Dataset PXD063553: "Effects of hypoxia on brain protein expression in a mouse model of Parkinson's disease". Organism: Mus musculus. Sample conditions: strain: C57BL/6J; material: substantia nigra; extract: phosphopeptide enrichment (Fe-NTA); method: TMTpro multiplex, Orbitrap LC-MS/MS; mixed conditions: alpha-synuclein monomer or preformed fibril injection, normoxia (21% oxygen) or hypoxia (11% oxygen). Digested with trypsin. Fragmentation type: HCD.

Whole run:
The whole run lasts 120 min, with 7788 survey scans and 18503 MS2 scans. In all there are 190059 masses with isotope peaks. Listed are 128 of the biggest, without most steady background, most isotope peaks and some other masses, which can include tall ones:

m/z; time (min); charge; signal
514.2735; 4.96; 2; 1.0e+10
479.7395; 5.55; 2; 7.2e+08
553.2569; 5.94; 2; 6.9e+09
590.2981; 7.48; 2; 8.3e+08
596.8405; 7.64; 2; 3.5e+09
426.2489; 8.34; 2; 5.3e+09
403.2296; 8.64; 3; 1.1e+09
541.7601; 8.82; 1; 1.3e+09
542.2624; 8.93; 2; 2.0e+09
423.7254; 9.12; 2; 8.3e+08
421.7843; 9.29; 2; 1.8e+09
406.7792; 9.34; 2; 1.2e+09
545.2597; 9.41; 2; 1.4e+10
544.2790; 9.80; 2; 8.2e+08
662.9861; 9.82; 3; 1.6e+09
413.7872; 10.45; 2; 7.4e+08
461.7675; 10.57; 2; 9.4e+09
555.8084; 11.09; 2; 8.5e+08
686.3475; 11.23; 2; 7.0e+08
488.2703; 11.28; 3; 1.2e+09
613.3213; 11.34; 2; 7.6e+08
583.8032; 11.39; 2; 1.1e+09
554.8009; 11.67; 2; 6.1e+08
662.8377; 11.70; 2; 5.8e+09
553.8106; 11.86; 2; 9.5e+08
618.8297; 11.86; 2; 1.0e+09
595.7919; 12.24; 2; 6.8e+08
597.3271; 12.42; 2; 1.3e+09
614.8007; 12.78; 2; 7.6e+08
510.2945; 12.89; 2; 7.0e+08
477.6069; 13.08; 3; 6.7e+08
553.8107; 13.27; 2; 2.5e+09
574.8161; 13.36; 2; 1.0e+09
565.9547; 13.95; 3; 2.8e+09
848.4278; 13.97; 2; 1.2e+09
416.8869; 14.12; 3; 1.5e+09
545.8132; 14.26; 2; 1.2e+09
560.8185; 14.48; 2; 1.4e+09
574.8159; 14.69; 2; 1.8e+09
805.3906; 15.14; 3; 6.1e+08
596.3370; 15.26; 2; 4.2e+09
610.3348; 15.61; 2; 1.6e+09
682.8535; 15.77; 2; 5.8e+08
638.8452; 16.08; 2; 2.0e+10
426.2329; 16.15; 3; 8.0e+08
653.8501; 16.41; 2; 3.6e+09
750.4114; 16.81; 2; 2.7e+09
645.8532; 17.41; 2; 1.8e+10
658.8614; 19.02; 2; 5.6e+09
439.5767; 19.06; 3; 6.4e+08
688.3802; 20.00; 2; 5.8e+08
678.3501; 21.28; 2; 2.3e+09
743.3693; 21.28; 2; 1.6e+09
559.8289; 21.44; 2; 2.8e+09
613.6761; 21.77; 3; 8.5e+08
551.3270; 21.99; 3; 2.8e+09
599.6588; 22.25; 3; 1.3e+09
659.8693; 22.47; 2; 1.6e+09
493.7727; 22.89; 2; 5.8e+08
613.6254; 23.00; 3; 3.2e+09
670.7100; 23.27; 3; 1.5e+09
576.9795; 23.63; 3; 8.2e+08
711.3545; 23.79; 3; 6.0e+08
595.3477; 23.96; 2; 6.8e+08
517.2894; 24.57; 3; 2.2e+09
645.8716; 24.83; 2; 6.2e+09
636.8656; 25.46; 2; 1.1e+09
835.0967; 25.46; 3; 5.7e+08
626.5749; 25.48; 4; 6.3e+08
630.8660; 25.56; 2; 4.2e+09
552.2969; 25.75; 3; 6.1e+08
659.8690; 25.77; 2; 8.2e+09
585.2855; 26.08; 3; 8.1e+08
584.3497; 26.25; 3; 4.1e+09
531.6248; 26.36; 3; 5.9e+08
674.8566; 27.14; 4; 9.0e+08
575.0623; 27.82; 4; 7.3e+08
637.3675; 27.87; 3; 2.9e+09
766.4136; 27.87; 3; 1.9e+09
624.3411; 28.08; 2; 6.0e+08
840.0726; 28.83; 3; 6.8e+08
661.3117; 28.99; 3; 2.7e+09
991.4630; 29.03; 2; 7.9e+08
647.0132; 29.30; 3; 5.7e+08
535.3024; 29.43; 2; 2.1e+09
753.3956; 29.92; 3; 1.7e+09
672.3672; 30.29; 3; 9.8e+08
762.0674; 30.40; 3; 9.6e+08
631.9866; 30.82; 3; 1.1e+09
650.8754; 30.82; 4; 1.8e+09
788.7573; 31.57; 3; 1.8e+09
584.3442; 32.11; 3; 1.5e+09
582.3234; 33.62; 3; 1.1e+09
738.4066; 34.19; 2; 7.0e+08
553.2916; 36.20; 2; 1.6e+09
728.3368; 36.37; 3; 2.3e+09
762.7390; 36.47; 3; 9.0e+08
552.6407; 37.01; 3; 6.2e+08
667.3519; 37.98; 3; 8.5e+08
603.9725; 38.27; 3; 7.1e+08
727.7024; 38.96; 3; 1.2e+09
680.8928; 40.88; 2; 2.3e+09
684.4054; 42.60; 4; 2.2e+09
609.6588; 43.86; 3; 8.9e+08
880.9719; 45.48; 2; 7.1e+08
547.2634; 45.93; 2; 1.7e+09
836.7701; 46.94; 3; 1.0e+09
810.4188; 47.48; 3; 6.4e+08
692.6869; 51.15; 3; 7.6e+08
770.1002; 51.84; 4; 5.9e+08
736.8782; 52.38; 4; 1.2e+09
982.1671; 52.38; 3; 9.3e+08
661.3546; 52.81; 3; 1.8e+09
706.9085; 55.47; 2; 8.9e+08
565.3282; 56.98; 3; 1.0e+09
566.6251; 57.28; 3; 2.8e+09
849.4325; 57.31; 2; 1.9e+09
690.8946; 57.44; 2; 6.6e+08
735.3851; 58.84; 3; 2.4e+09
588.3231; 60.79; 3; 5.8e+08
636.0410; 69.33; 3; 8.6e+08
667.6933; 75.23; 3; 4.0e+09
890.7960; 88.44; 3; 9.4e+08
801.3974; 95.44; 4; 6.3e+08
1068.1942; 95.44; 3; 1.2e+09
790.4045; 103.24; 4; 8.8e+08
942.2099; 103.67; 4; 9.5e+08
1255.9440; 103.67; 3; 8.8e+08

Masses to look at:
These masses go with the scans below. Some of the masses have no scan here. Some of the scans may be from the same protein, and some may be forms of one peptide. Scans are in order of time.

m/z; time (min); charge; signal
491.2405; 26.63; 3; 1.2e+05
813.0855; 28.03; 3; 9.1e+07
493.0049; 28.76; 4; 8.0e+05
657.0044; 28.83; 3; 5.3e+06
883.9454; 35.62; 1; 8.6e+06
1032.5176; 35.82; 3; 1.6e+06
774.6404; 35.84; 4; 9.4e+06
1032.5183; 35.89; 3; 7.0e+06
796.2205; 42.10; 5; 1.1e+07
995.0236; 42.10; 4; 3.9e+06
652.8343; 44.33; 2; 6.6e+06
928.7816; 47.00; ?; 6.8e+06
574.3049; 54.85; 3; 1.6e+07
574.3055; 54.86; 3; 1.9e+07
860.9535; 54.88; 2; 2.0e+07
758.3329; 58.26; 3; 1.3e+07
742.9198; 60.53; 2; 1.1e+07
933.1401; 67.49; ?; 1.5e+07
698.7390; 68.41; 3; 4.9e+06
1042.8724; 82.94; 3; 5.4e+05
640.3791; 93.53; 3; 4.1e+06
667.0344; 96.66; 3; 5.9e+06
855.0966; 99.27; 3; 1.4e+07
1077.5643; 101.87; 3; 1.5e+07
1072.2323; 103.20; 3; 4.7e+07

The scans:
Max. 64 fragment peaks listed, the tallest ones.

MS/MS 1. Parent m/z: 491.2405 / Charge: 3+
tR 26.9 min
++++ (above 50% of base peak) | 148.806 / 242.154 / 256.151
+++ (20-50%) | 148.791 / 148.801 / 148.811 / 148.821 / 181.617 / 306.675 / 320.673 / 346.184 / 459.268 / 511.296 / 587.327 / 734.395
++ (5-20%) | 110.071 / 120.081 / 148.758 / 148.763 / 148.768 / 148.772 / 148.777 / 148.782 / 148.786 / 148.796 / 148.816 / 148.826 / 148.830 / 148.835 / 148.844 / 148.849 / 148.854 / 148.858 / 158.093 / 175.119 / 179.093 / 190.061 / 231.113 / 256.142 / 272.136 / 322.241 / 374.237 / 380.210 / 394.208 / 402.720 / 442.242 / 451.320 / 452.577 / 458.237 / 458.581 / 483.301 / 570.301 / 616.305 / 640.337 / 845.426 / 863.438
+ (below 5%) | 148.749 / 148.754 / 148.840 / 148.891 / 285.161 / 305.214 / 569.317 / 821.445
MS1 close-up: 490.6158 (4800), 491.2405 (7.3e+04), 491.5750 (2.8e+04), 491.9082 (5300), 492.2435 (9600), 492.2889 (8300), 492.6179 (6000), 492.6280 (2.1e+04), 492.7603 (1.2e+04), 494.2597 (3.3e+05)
What it could be:
  [+304.2071]-S[+79.9663]HEFQLGNR - confident, 99%
Protein: Kinase suppressor of Ras 2 (Ksr2, Q3UVC0)
Fragment annotation: 110.071 immonium H, 120.081 immonium F, 158.093 y1-NH3, 175.119 y1, 256.151 b2-H3PO4^2+, 272.136 y2-NH3, 305.214 intact tag, 320.673 b3-H3PO4^2+, 346.184 y3, 394.208 b4-H3PO4^2+, 442.242 y4-NH3, 458.237 b5-H3PO4^2+, 458.581 p-H3PO4^3+, 459.268 y4, 511.296 b2-H3PO4, 570.301 y5-NH3, 587.327 y5, 640.337 b3-H3PO4, 734.395 y6, 845.426 y7-H2O, 863.438 y7

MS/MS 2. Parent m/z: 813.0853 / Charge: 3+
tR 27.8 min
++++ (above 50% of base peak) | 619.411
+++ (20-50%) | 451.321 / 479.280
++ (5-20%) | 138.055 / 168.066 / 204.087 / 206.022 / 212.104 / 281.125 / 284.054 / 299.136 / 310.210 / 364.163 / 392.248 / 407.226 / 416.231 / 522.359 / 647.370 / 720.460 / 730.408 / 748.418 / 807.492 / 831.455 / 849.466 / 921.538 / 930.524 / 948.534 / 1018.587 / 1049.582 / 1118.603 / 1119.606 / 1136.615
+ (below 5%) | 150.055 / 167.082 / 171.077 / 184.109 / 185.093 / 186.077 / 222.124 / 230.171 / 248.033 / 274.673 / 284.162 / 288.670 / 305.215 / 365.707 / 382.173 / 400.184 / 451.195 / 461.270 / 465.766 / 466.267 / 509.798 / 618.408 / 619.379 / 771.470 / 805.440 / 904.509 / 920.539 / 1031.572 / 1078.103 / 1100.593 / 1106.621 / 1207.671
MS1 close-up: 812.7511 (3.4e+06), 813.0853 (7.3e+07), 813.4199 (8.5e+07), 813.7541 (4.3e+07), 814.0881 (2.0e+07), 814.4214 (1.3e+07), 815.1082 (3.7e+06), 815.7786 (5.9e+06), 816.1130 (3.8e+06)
What it could be: no peptide assigned

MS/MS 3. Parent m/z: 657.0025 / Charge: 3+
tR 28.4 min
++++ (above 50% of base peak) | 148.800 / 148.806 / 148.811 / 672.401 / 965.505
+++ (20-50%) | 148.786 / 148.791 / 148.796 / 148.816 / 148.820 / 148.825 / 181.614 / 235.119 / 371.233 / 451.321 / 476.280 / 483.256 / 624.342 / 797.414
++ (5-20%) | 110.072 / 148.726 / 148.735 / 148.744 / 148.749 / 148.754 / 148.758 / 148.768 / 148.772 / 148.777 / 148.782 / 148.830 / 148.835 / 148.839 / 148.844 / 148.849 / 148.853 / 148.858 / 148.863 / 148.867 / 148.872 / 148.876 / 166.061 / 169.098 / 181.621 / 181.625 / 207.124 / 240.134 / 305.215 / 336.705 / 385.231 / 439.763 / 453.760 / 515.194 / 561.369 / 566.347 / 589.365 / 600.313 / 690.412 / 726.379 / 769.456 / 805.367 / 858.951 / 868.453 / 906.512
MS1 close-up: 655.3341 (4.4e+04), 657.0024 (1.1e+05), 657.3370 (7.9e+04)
What it could be:
  [+304.2071]-GNLT[+79.9663]PHPAAC[+57.0215]DK[+304.2071] - confident, 99%
Protein: Peregrin (Brpf1, B2RRD7)
Fragment annotation: 110.072 immonium H, 240.134 internal-PAA, 305.215 intact tag, 451.321 y1, 453.760 b6-H3PO4^2+, 476.280 b2, 483.256 y6^2+, 515.194 internal-PAAC[+57.0215]D, 561.369 a3, 566.347 y2, 589.365 b3, 600.313 y8^2+, 624.342 p-H3PO4^3+, 672.401 b4-H3PO4, 726.379 y3, 769.456 b5-H3PO4, 797.414 y4, 868.453 y5, 906.512 b6-H3PO4, 965.505 y6

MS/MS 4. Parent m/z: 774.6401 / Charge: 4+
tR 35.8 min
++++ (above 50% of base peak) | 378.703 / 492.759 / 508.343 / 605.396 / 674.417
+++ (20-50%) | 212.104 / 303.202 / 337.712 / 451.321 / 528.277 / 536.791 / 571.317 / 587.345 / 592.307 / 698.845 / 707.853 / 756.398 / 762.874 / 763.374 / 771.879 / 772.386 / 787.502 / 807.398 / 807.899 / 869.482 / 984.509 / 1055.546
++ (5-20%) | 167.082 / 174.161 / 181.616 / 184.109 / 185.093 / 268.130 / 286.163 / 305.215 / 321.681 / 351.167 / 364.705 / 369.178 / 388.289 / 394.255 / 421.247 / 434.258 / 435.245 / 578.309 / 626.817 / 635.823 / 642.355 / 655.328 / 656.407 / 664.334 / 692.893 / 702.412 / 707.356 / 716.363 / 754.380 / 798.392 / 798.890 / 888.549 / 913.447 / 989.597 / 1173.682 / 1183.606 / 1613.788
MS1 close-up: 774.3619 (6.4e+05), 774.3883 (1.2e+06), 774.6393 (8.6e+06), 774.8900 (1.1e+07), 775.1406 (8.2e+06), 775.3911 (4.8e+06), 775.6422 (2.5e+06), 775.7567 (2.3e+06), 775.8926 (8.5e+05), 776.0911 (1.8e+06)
What it could be:
  [+304.2071]-EHANIDAQSGSQAPNPSTTIS[+79.9663]PGK[+304.2071] - confident, 99%
Protein: NAD-dependent protein deacetylase sirtuin-2 (Sirt2, Q8VDQ8)
Fragment annotation: 167.082 internal-PS-H2O, 184.109 internal-PN-CO, 185.093 internal-PS, 212.104 internal-PN, 286.163 b2^2+, 303.202 y3^2+, 305.215 intact tag, 321.681 b3^2+, 337.712 y4-H3PO4^2+, 378.703 b4^2+, 394.255 y5-H3PO4^2+, 434.258 b1, 435.245 b5^2+, 451.321 y1, 492.759 b6^2+, 508.343 y2, 528.277 b7^2+, 571.317 b2, 587.345 y9-H3PO4^2+, 592.307 b8^2+, 605.396 y3, 626.817 b9-H2O^2+, 635.823 b9^2+, 642.355 b3, 655.328 b10-H2O^2+, 664.334 b10^2+, 674.417 y4-H3PO4, 692.893 y11-H3PO4^2+, 698.845 b11-H2O^2+, 707.853 b11^2+, 754.380 y4-H2O, 756.398 b4, 762.874 b12-H2O^2+, 763.374 b12-H2O^2+ M+1, 771.879 b12^2+, 772.386 b12^2+ M+1, 787.502 y5-H3PO4, 798.392 b13-H2O^2+, 798.890 b13-NH3^2+, 807.398 b13^2+, 807.899 b13^2+ M+1, 869.482 b5, 888.549 y6-H3PO4, 984.509 b6, 989.597 y7-H3PO4, 1055.546 b7, 1173.682 y9-H3PO4, 1183.606 b8, 1613.788 b13

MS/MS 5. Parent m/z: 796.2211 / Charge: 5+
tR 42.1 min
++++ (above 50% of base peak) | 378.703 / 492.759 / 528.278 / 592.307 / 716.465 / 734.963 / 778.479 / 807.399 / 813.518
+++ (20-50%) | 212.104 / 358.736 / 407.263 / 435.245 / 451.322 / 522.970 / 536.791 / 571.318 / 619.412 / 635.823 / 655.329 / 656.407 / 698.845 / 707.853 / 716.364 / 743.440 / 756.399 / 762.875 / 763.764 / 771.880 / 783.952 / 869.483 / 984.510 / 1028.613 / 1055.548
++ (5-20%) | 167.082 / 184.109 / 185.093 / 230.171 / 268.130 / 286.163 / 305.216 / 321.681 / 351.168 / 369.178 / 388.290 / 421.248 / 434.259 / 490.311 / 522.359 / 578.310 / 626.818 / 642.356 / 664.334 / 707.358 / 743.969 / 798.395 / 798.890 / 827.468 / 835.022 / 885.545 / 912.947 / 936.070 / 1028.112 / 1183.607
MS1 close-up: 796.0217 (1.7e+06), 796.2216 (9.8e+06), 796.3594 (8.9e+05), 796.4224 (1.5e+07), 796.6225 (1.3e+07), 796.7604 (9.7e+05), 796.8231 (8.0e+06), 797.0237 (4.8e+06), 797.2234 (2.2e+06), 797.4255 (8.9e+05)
Compared with scan 4, this peptide measures about 881.54 Da heavier. Recurring here: that scan's b8, b8^2+, b9^2+, b10^2+, b11^2+, b12^2+, b13^2+ and y1.
What it could be:
  [+304.2071]-EHANIDAQSGSQAPNPSTTISPGK[+304.2071]S[+79.9663]PPPAK[+304.2071] - probable, 95%
Protein: NAD-dependent protein deacetylase sirtuin-2 (Sirt2, Q8VDQ8)
Fragment annotation: 167.082 internal-PS-H2O, 184.109 internal-PN-CO, 185.093 internal-PS, 212.104 internal-PN, 286.163 b2^2+, 305.216 intact tag, 321.681 b3^2+, 358.736 y4^2+, 378.703 b4^2+, 407.263 y5^2+, 434.259 b1, 435.245 b5^2+, 451.322 y1, 492.759 b6^2+, 522.359 y2, 522.970 y9^3+, 528.278 b7^2+, 571.318 b2, 592.307 b8^2+, 619.412 y3, 626.818 b9-H2O^2+, 635.823 b9^2+, 642.356 b3, 655.329 b10-H2O^2+, 664.334 b10^2+, 698.845 b11-H2O^2+, 707.853 b11^2+, 716.465 y4, 734.963 y9-H3PO4^2+, 756.399 b4, 762.875 b12-H2O^2+, 771.880 b12^2+, 778.479 y10-H3PO4^2+, 783.952 y9^2+, 798.395 b13-H2O^2+, 798.890 b13-NH3^2+, 807.399 b13^2+, 813.518 y5, 827.468 y10^2+, 835.022 y11-H3PO4^2+, 869.483 b5, 885.545 y12-H3PO4^2+, 912.947 b15^2+, 936.070 y13-H3PO4^2+, 984.510 b6, 1028.112 y15-H3PO4^2+, 1028.613 y15-H3PO4^2+ M+1, 1055.548 b7, 1183.607 b8

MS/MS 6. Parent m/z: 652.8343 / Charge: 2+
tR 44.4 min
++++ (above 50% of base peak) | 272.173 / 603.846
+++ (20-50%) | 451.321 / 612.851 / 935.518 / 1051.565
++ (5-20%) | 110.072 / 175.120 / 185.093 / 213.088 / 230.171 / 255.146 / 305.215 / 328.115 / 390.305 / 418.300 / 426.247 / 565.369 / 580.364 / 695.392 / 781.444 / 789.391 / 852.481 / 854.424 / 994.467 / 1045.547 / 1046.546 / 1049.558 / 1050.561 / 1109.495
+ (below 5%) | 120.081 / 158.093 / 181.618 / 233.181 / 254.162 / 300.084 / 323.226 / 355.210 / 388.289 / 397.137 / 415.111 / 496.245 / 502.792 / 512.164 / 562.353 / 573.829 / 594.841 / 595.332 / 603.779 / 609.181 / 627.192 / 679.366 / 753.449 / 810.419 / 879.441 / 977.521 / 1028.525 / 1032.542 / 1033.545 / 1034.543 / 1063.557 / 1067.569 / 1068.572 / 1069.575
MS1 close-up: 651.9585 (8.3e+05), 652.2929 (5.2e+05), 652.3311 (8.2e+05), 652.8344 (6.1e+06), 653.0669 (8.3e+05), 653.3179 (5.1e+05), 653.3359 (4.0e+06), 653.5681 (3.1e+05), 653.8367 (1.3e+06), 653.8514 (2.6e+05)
What it could be:
  [+304.2071]-IFSEAT[+79.9663]PR - probable, 95%
Protein: NAD-dependent protein deacetylase sirtuin-2 (Sirt2, Q8VDQ8)
Fragment annotation: 120.081 immonium F, 158.093 y1-NH3, 175.120 y1, 254.162 y2-H2O, 255.146 y2-NH3, 272.173 y2, 305.215 intact tag, 355.210 y3-H3PO4, 390.305 a1, 418.300 b1, 426.247 y4-H3PO4, 565.369 b2, 603.846 p-H3PO4^2+, 753.449 a4, 781.444 b4, 789.391 y7-H3PO4, 852.481 b5, 935.518 b6-H3PO4

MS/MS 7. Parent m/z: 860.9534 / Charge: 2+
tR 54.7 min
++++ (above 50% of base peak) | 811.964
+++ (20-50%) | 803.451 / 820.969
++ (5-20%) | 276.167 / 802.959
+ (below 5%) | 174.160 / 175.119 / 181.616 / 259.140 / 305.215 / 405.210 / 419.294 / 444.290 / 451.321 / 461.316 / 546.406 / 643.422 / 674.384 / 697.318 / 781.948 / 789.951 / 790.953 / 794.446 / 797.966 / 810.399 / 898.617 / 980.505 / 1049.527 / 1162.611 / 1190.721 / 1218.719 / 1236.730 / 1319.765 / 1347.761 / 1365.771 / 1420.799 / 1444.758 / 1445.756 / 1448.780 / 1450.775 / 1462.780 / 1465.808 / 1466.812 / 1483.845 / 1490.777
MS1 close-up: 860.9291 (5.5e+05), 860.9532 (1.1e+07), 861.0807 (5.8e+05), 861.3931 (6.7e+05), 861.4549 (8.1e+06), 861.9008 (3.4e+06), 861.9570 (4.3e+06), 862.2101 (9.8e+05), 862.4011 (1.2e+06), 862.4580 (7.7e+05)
What it could be:
  [+304.2071]-RIS[+79.9663]GLIYEETR - confident, 99%
Protein: Histone H4 (H4c1, P62806)
Fragment annotation: 175.119 y1, 259.140 y2-NH3, 276.167 y2, 305.215 intact tag, 405.210 y3, 461.316 b1, 546.406 a2, 643.422 b3-H3PO4, 674.384 b9-H3PO4^2+, 697.318 y5, 810.399 y6, 811.964 p-H3PO4^2+, 980.505 y8, 1049.527 y9-H3PO4, 1162.611 y10-H3PO4, 1218.719 b8-H3PO4, 1347.761 b9-H3PO4

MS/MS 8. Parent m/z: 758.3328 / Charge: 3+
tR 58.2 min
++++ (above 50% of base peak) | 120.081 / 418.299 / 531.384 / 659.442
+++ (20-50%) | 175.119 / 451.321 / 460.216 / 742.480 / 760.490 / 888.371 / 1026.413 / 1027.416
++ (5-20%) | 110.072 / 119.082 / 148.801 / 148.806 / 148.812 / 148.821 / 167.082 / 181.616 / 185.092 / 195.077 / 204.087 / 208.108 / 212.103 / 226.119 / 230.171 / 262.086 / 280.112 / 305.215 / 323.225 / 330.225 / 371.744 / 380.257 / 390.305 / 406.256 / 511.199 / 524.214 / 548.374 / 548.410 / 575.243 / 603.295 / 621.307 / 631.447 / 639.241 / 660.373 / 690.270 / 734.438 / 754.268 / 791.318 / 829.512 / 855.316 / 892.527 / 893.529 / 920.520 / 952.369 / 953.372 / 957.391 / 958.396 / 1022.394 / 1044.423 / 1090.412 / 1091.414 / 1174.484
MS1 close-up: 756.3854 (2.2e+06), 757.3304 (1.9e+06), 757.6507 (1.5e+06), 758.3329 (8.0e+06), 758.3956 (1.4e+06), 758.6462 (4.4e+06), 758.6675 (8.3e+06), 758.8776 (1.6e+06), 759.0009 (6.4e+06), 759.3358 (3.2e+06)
What it could be:
  [+304.2071]-LLQTC[+57.0215]FSS[+79.9663]PTDDSM[+15.9949]DR - probable, 95%
  [+304.2071]-LLQTC[+57.0215]FS[+79.9663]SPTDDSM[+15.9949]DR - unlikely, 5%
Too few site-determining ions to place the modification firmly.
Protein: Hsp70-binding protein 1 (Hspbp1, Q99P31)
Fragment annotation, assuming the first: 120.081 immonium F, 175.119 y1, 262.086 internal-TC[+57.0215], 305.215 intact tag, 390.305 a1, 418.299 b1, 460.216 y4-CH4SO, 511.199 y9-H3PO4^2+, 524.214 y4, 531.384 b2, 575.243 y5-CH4SO, 631.447 a3, 639.241 y5, 659.442 b3, 690.270 y6-CH4SO, 742.480 b4-H2O, 754.268 y6, 760.490 b4, 791.318 y7-CH4SO, 855.316 y7, 888.371 y8-CH4SO, 892.527 a5, 893.529 a5 M+1, 920.520 b5, 952.369 y8, 953.372 y8 M+1

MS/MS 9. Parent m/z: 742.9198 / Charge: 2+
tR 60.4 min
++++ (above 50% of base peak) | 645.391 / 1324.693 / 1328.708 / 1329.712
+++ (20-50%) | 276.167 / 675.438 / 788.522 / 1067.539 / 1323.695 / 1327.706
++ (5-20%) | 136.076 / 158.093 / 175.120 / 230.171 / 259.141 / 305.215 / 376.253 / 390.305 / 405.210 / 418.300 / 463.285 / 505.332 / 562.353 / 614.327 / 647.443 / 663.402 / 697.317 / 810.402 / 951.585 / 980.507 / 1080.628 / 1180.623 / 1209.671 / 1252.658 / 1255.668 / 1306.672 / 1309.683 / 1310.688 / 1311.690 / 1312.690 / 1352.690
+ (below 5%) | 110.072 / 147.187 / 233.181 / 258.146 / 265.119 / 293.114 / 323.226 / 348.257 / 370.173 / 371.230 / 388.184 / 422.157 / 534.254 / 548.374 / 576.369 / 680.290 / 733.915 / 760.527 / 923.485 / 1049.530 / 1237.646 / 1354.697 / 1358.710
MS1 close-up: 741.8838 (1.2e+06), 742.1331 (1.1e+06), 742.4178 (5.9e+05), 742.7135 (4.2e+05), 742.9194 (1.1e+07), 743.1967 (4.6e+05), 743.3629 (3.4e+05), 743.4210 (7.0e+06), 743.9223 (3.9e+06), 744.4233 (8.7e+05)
Compared with scan 7, this peptide measures about 236.07 Da lighter. The peaks in common include that scan's y1, y2, y3, y5, y6 and y8.
What it could be:
  [+304.2071]-ISGLIYEETR - confident, 99%
Protein: Histone H4 (H4c1, P62806)
Fragment annotation: 136.076 immonium Y, 158.093 y1-NH3, 175.120 y1, 258.146 internal-SGL, 259.141 y2-NH3, 276.167 y2, 305.215 intact tag, 371.230 internal-SGLI, 388.184 y3-NH3, 390.305 a1, 405.210 y3, 418.300 b1, 422.157 internal-YEE, 505.332 b2, 534.254 y4, 562.353 b3, 647.443 a4, 675.438 b4, 680.290 y5-NH3, 697.317 y5, 733.915 p-H2O^2+, 760.527 a5, 788.522 b5, 810.402 y6, 923.485 y7, 951.585 b6, 980.507 y8, 1049.530 y9-H2O, 1067.539 y9, 1080.628 b7, 1209.671 b8

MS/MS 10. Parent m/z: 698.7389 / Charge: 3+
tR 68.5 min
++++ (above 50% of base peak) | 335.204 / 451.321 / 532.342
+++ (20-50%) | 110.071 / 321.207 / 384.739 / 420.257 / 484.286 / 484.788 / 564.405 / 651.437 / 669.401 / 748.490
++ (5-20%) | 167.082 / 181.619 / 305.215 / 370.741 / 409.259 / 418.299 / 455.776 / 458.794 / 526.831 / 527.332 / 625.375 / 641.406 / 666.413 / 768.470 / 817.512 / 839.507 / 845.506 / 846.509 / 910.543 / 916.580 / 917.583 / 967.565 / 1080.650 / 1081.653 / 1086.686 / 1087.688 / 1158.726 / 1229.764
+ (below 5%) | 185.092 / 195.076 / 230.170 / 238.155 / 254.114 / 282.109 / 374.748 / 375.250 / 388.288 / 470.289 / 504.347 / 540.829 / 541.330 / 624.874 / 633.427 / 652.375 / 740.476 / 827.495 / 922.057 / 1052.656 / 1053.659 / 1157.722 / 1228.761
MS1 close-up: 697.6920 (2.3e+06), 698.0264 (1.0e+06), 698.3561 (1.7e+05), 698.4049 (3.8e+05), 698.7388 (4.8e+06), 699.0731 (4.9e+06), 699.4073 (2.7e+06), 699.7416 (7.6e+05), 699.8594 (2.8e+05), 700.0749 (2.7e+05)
What it could be:
  [+304.2071]-LNHVAAGLVS[+79.9663]PSLK[+304.2071] - confident, 99%
Protein: Serine and arginine-rich splicing factor 11 (Srsf11, E9Q6E5)
Fragment annotation: 110.071 immonium H, 167.082 internal-PS-H2O, 185.092 internal-PS, 305.215 intact tag, 335.204 b3^2+, 374.748 y4^2+, 384.739 b4^2+, 409.259 y5-H3PO4^2+, 418.299 b1, 420.257 b5^2+, 451.321 y1, 455.776 b6^2+, 458.794 y6-H3PO4^2+, 484.286 b7^2+, 484.788 b7^2+ M+1, 504.347 a2, 532.342 b2, 540.829 b8^2+, 541.330 b8^2+ M+1, 564.405 y2, 624.874 b10-H3PO4^2+, 633.427 y3-H2O, 641.406 a3, 651.437 y3, 652.375 b3-NH3, 669.401 b3, 740.476 a4, 748.490 y4, 768.470 b4, 817.512 y5-H3PO4, 839.507 b5, 910.543 b6, 916.580 y6-H3PO4, 917.583 y6-H3PO4 M+1, 967.565 b7, 1052.656 a8, 1053.659 a8 M+1, 1080.650 b8, 1081.653 b8 M+1, 1086.686 y8-H3PO4, 1157.722 y9-H3PO4, 1158.726 y9-H3PO4 M+1, 1228.761 y10-H3PO4

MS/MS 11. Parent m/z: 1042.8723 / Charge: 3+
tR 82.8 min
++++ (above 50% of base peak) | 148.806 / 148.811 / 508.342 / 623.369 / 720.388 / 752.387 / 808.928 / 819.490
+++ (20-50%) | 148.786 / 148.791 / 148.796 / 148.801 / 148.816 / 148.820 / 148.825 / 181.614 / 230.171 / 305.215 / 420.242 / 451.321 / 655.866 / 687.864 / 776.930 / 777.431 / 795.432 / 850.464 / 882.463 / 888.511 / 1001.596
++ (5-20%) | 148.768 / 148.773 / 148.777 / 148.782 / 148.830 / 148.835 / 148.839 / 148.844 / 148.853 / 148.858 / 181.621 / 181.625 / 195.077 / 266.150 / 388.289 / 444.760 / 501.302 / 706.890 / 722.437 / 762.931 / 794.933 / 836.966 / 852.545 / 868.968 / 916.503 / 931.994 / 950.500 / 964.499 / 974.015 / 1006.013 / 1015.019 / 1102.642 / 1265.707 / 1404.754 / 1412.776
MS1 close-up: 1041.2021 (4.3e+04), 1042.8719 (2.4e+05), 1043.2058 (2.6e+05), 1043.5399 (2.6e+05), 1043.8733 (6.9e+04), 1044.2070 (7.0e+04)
What it could be:
  [+304.2071]-DK[+304.2071]PM[+15.9949]YDEIFYTLS[+79.9663]PVDGK[+304.2071] - confident, 99%
Protein: EH domain-containing protein 3 (Ehd3, Q9QXY6)
Fragment annotation: 305.215 intact tag, 420.242 b1, 444.760 y6-H3PO4^2+, 451.321 y1, 501.302 y7-H3PO4^2+, 508.342 y2, 623.369 y3, 687.864 b6^2+, 706.890 y10-H3PO4^2+, 722.437 y4, 752.387 b7^2+, 808.928 b8^2+, 819.490 y5, 852.545 b2, 882.463 b9^2+, 888.511 y6-H3PO4, 1001.596 y7-H3PO4, 1006.013 b11-NH3^2+, 1102.642 y8-H3PO4, 1265.707 y9-H3PO4, 1412.776 y10-H3PO4

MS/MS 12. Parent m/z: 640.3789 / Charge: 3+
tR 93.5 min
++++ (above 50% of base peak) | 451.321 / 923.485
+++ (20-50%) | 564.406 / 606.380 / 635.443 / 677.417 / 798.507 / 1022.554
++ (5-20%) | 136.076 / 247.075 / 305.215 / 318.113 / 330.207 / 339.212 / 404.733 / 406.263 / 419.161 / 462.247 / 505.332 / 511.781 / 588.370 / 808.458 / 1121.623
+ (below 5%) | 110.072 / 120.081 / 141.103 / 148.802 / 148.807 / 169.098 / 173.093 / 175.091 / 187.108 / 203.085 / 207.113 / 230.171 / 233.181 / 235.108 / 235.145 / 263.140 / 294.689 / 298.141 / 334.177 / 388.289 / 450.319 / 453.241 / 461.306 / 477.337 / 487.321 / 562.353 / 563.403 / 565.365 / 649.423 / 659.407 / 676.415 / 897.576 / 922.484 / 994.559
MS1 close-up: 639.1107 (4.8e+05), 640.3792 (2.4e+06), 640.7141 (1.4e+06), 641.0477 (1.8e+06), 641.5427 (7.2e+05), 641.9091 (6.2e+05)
What it could be:
  [+304.2071]-TVTAMDVVYALK[+304.2071] - confident, 99%
Protein: Histone H4 (H4c1, P62806)
Fragment annotation: 136.076 immonium Y, 173.093 internal-TA, 175.091 internal-AM-CO, 203.085 internal-AM, 207.113 internal-YA-CO, 235.108 internal-YA, 235.145 internal-VY-CO, 247.075 internal-MD, 263.140 internal-VY, 305.215 intact tag, 318.113 internal-AMD, 334.177 internal-VYA, 406.263 b1, 419.161 internal-TAMD, 451.321 y1, 477.337 a2, 487.321 b2-H2O, 505.332 b2, 564.406 y2, 588.370 b3-H2O, 606.380 b3, 635.443 y3, 649.423 a4, 659.407 b4-H2O, 677.417 b4, 798.507 y4, 808.458 b5, 897.576 y5, 923.485 b6, 994.559 a7, 1022.554 b7, 1121.623 b8

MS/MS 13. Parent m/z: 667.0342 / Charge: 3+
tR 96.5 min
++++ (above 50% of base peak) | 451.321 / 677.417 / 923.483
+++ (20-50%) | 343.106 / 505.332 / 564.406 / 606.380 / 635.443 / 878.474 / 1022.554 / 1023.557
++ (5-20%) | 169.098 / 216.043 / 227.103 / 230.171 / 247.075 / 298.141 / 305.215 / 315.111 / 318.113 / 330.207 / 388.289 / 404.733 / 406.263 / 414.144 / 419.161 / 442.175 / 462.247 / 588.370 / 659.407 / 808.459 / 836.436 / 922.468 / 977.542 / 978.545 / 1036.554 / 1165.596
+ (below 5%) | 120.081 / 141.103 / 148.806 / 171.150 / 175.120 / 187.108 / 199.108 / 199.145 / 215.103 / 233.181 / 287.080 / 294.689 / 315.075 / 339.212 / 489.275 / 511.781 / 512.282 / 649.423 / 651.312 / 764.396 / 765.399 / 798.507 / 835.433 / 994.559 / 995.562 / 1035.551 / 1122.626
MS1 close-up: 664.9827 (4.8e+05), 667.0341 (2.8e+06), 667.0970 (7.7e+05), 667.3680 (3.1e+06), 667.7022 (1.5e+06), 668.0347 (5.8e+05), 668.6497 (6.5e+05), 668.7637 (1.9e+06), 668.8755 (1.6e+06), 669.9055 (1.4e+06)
Relative to scan 12, the neutral mass is about 79.97 Da heavier. The peaks in common include scan 12's b3, b4, b5, b6, b7, y1, y2 and y3. Moved by the same mass: that scan's y4 to 878.474, y5 to 977.542.
What it could be:
  [+304.2071]-TVTAMDVVY[+79.9663]ALK[+304.2071] - confident, 99%
Protein: Histone H4 (H4c1, P62806)
Fragment annotation: 171.150 internal-VV-CO, 187.108 internal-DV-CO, 199.145 internal-VV, 215.103 internal-DV, 216.043 immonium Y(ph), 247.075 internal-MD, 287.080 internal-Y[+79.9663]A-CO, 305.215 intact tag, 315.075 internal-Y[+79.9663]A, 315.111 internal-VY[+79.9663]-CO, 318.113 internal-AMD, 343.106 internal-VY[+79.9663], 406.263 b1, 414.144 internal-VY[+79.9663]A, 419.161 internal-TAMD, 442.175 internal-VVY[+79.9663], 451.321 y1, 489.275 y5^2+, 505.332 b2, 564.406 y2, 588.370 b3-H2O, 606.380 b3, 635.443 y3, 649.423 a4, 659.407 b4-H2O, 677.417 b4, 808.459 b5, 878.474 y4, 923.483 b6, 977.542 y5, 978.545 y5 M+1, 994.559 a7, 995.562 a7 M+1, 1022.554 b7

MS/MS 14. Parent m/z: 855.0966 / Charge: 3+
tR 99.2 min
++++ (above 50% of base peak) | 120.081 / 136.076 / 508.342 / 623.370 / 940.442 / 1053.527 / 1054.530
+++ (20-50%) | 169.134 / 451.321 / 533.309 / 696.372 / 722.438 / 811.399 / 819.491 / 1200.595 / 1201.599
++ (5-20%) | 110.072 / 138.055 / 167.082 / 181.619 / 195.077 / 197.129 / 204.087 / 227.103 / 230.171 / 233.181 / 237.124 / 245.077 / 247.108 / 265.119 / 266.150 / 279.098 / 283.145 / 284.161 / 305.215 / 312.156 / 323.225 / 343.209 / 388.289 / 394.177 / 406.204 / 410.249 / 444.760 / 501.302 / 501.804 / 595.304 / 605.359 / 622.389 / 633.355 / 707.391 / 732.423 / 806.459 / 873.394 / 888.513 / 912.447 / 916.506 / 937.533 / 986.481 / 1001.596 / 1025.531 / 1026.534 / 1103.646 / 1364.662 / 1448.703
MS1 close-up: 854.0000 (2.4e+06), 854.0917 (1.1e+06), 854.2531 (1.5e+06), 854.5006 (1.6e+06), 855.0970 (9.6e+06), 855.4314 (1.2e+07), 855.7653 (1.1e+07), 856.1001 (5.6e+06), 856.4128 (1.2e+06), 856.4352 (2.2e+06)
Relative to scan 11, this peptide measures about 563.33 Da lighter. The peaks in common include scan 11's y1, y2, y3, y4 and y5.
What it could be:
  [+304.2071]-PMYDEIFYTLS[+79.9663]PVDGK[+304.2071] - confident, 99%
Protein: EH domain-containing protein 3 (Ehd3, Q9QXY6)
Fragment annotation: 120.081 immonium F, 136.076 immonium Y, 169.134 internal-PV-CO, 197.129 internal-PV, 237.124 internal-YT-CO, 245.077 internal-DE, 247.108 internal-YT-H2O, 265.119 internal-YT, 279.098 internal-YD, 305.215 intact tag, 312.156 internal-PVD, 410.249 y5^2+, 444.760 y6-H3PO4^2+, 451.321 y1, 501.302 y7-H3PO4^2+, 501.804 y7-H3PO4^2+ M+1, 508.342 y2, 533.309 b2, 605.359 y3-H2O, 623.370 y3, 633.355 y9-H3PO4^2+, 696.372 b3, 722.438 y4, 811.399 b4, 819.491 y5, 888.513 y6-H3PO4, 912.447 a5, 940.442 b5, 986.481 y6, 1001.596 y7-H3PO4, 1025.531 a6, 1026.534 a6 M+1, 1053.527 b6, 1200.595 b7

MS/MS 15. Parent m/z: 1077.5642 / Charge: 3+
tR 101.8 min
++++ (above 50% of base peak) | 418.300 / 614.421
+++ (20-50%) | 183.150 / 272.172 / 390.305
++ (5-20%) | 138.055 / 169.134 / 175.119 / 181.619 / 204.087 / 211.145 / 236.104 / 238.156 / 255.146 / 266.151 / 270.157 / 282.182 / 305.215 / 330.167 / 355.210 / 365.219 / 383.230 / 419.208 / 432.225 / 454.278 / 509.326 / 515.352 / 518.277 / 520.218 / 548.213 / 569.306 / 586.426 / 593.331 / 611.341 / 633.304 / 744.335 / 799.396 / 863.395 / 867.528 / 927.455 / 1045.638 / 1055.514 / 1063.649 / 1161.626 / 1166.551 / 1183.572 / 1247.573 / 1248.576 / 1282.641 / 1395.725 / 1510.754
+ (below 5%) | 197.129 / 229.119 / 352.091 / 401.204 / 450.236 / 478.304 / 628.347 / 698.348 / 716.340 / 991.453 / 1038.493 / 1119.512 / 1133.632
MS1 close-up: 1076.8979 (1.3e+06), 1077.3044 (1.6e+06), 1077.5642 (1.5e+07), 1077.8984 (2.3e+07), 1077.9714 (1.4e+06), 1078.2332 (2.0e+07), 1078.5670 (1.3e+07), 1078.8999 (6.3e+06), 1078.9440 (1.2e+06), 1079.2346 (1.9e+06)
What it could be:
  [+304.2071]-IPVPSS[+79.9663]PVPIATIDLVQQQTEDVM[+15.9949]PR - likely, 75%
  [+304.2071]-IPVPS[+79.9663]SPVPIATIDLVQQQTEDVM[+15.9949]PR - unlikely, 25%
Too few site-determining ions to place the modification firmly.
Protein: Major facilitator superfamily domain-containing protein 6 (Mfsd6, Q8CBH5)
Fragment annotation, assuming the first: 169.134 internal-PV-CO, 175.119 y1, 183.150 internal-PI-CO, 197.129 internal-PV, 211.145 internal-PI, 229.119 internal-ID, 255.146 y2-NH3, 272.172 y2, 282.182 internal-PIA, 305.215 intact tag, 330.167 internal-TID, 352.091 internal-PSS[+79.9663], 355.210 y3-CH4SO, 383.230 internal-PIAT, 390.305 a1, 401.204 internal-ATID, 418.300 b1, 419.208 y3, 454.278 y4-CH4SO, 478.304 internal-PVPIA, 515.352 b2, 518.277 y4, 548.213 internal-PVPSS[+79.9663], 569.306 y5-CH4SO, 586.426 a3, 611.341 internal-PIATID, 614.421 b3, 633.304 y5, 698.348 y6-CH4SO, 744.335 y6-H2O, 799.396 y7-CH4SO, 863.395 y7, 867.528 b6-H3PO4, 927.455 y8-CH4SO, 991.453 y8, 1055.514 y9-CH4SO, 1063.649 b8-H3PO4, 1119.512 y9, 1133.632 a8, 1161.626 b8, 1183.572 y10-CH4SO, 1247.573 y10, 1248.576 y10 M+1, 1282.641 y11-CH4SO, 1395.725 y12-CH4SO, 1510.754 y13-CH4SO

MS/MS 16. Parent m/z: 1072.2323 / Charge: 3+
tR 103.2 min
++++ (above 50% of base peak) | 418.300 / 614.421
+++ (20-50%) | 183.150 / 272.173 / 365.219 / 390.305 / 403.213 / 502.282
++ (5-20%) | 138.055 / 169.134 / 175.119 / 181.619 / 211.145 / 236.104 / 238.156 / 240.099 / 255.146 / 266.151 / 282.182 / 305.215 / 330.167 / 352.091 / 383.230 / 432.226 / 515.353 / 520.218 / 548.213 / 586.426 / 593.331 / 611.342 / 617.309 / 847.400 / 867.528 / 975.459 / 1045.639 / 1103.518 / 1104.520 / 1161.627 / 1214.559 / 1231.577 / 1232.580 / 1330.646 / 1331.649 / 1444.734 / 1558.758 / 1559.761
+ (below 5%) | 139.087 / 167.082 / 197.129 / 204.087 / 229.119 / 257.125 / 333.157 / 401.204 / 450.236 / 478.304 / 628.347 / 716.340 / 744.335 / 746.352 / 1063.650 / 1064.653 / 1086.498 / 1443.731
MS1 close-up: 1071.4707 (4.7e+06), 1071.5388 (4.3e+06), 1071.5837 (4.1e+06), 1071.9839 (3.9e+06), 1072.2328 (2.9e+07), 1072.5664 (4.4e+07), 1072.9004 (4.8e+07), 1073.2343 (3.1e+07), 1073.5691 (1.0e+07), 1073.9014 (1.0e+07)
What it could be:
  [+304.2071]-IPVPSS[+79.9663]PVPIATIDLVQQQTEDVMPR - likely, 75%
  [+304.2071]-IPVPS[+79.9663]SPVPIATIDLVQQQTEDVMPR - unlikely, 25%
Too few site-determining ions to place the modification firmly.
Protein: Major facilitator superfamily domain-containing protein 6 (Mfsd6, Q8CBH5)
Fragment annotation, assuming the first: 169.134 internal-PV-CO, 175.119 y1, 183.150 internal-PI-CO, 197.129 internal-PV, 211.145 internal-PI, 229.119 internal-ID, 255.146 y2-NH3, 257.125 internal-QQ, 272.173 y2, 282.182 internal-PIA, 305.215 intact tag, 330.167 internal-TID, 352.091 internal-PSS[+79.9663], 383.230 internal-PIAT, 390.305 a1, 401.204 internal-ATID, 403.213 y3, 418.300 b1, 478.304 internal-PVPIA, 502.282 y4, 515.353 b2, 548.213 internal-PVPSS[+79.9663], 586.426 a3, 611.342 internal-PIATID, 614.421 b3, 617.309 y5, 746.352 y6, 847.400 y7, 867.528 b6-H3PO4, 975.459 y8, 1063.650 b8-H3PO4, 1064.653 b8-H3PO4 M+1, 1086.498 y9-NH3, 1103.518 y9, 1104.520 y9 M+1, 1161.627 b8, 1214.559 y10-NH3, 1231.577 y10, 1232.580 y10 M+1, 1330.646 y11, 1331.649 y11 M+1, 1443.731 y12, 1444.734 y12 M+1, 1558.758 y13

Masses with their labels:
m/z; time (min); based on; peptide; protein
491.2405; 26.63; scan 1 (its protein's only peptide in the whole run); [+304.2071]-S[+79.9663]HEFQLGNR; Ksr2 (rests on one peptide)
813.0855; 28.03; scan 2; unknown; -
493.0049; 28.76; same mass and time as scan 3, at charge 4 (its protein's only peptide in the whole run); [+304.2071]-GNLT[+79.9663]PHPAAC[+57.0215]DK[+304.2071]; Brpf1 (rests on one peptide)
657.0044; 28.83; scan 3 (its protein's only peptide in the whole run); [+304.2071]-GNLT[+79.9663]PHPAAC[+57.0215]DK[+304.2071]; Brpf1 (rests on one peptide)
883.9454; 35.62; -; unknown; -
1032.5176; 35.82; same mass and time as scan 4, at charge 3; [+304.2071]-EHANIDAQSGSQAPNPSTTIS[+79.9663]PGK[+304.2071]; Sirt2
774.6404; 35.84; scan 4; [+304.2071]-EHANIDAQSGSQAPNPSTTIS[+79.9663]PGK[+304.2071]; Sirt2
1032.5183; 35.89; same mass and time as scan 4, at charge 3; [+304.2071]-EHANIDAQSGSQAPNPSTTIS[+79.9663]PGK[+304.2071]; Sirt2
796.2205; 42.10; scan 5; [+304.2071]-EHANIDAQSGSQAPNPSTTISPGK[+304.2071]S[+79.9663]PPPAK[+304.2071]; Sirt2
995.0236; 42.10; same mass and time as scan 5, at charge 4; [+304.2071]-EHANIDAQSGSQAPNPSTTISPGK[+304.2071]S[+79.9663]PPPAK[+304.2071]; Sirt2
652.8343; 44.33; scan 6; [+304.2071]-IFSEAT[+79.9663]PR; Sirt2
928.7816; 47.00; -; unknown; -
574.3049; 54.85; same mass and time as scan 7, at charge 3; [+304.2071]-RIS[+79.9663]GLIYEETR; H4c1
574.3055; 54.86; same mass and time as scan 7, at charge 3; [+304.2071]-RIS[+79.9663]GLIYEETR; H4c1
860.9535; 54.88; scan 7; [+304.2071]-RIS[+79.9663]GLIYEETR; H4c1
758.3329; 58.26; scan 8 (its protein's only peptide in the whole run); [+304.2071]-LLQTC[+57.0215]FSS[+79.9663]PTDDSM[+15.9949]DR (site uncertain); Hspbp1 (rests on one peptide)
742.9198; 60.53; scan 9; [+304.2071]-ISGLIYEETR; H4c1
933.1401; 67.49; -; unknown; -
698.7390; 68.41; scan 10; [+304.2071]-LNHVAAGLVS[+79.9663]PSLK[+304.2071]; Srsf11
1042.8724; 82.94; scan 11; [+304.2071]-DK[+304.2071]PM[+15.9949]YDEIFYTLS[+79.9663]PVDGK[+304.2071]; Ehd3
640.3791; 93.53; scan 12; [+304.2071]-TVTAMDVVYALK[+304.2071]; H4c1
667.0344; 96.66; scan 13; [+304.2071]-TVTAMDVVY[+79.9663]ALK[+304.2071]; H4c1
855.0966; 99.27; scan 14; [+304.2071]-PMYDEIFYTLS[+79.9663]PVDGK[+304.2071]; Ehd3
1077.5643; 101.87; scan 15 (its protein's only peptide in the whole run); [+304.2071]-IPVPSS[+79.9663]PVPIATIDLVQQQTEDVM[+15.9949]PR (site uncertain); Mfsd6 (rests on one peptide)
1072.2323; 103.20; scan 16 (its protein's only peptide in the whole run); [+304.2071]-IPVPSS[+79.9663]PVPIATIDLVQQQTEDVMPR (site uncertain); Mfsd6 (rests on one peptide)

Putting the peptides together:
- Scans 4, 5 and 6: 3 peptides of NAD-dependent protein deacetylase sirtuin-2 (Sirt2, Q8VDQ8). These scans cover residues 213-220 and 348-377 of its 389 residues.
- Scans 7, 9, 12 and 13: 3 peptides of Histone H4 (H4c1, P62806). These scans cover residues 46-56 and 81-92 of its 103 residues.
- Scans 11 and 14: 2 peptides of EH domain-containing protein 3 (Ehd3, Q9QXY6). These scans cover residues 444-461 of its 535 residues.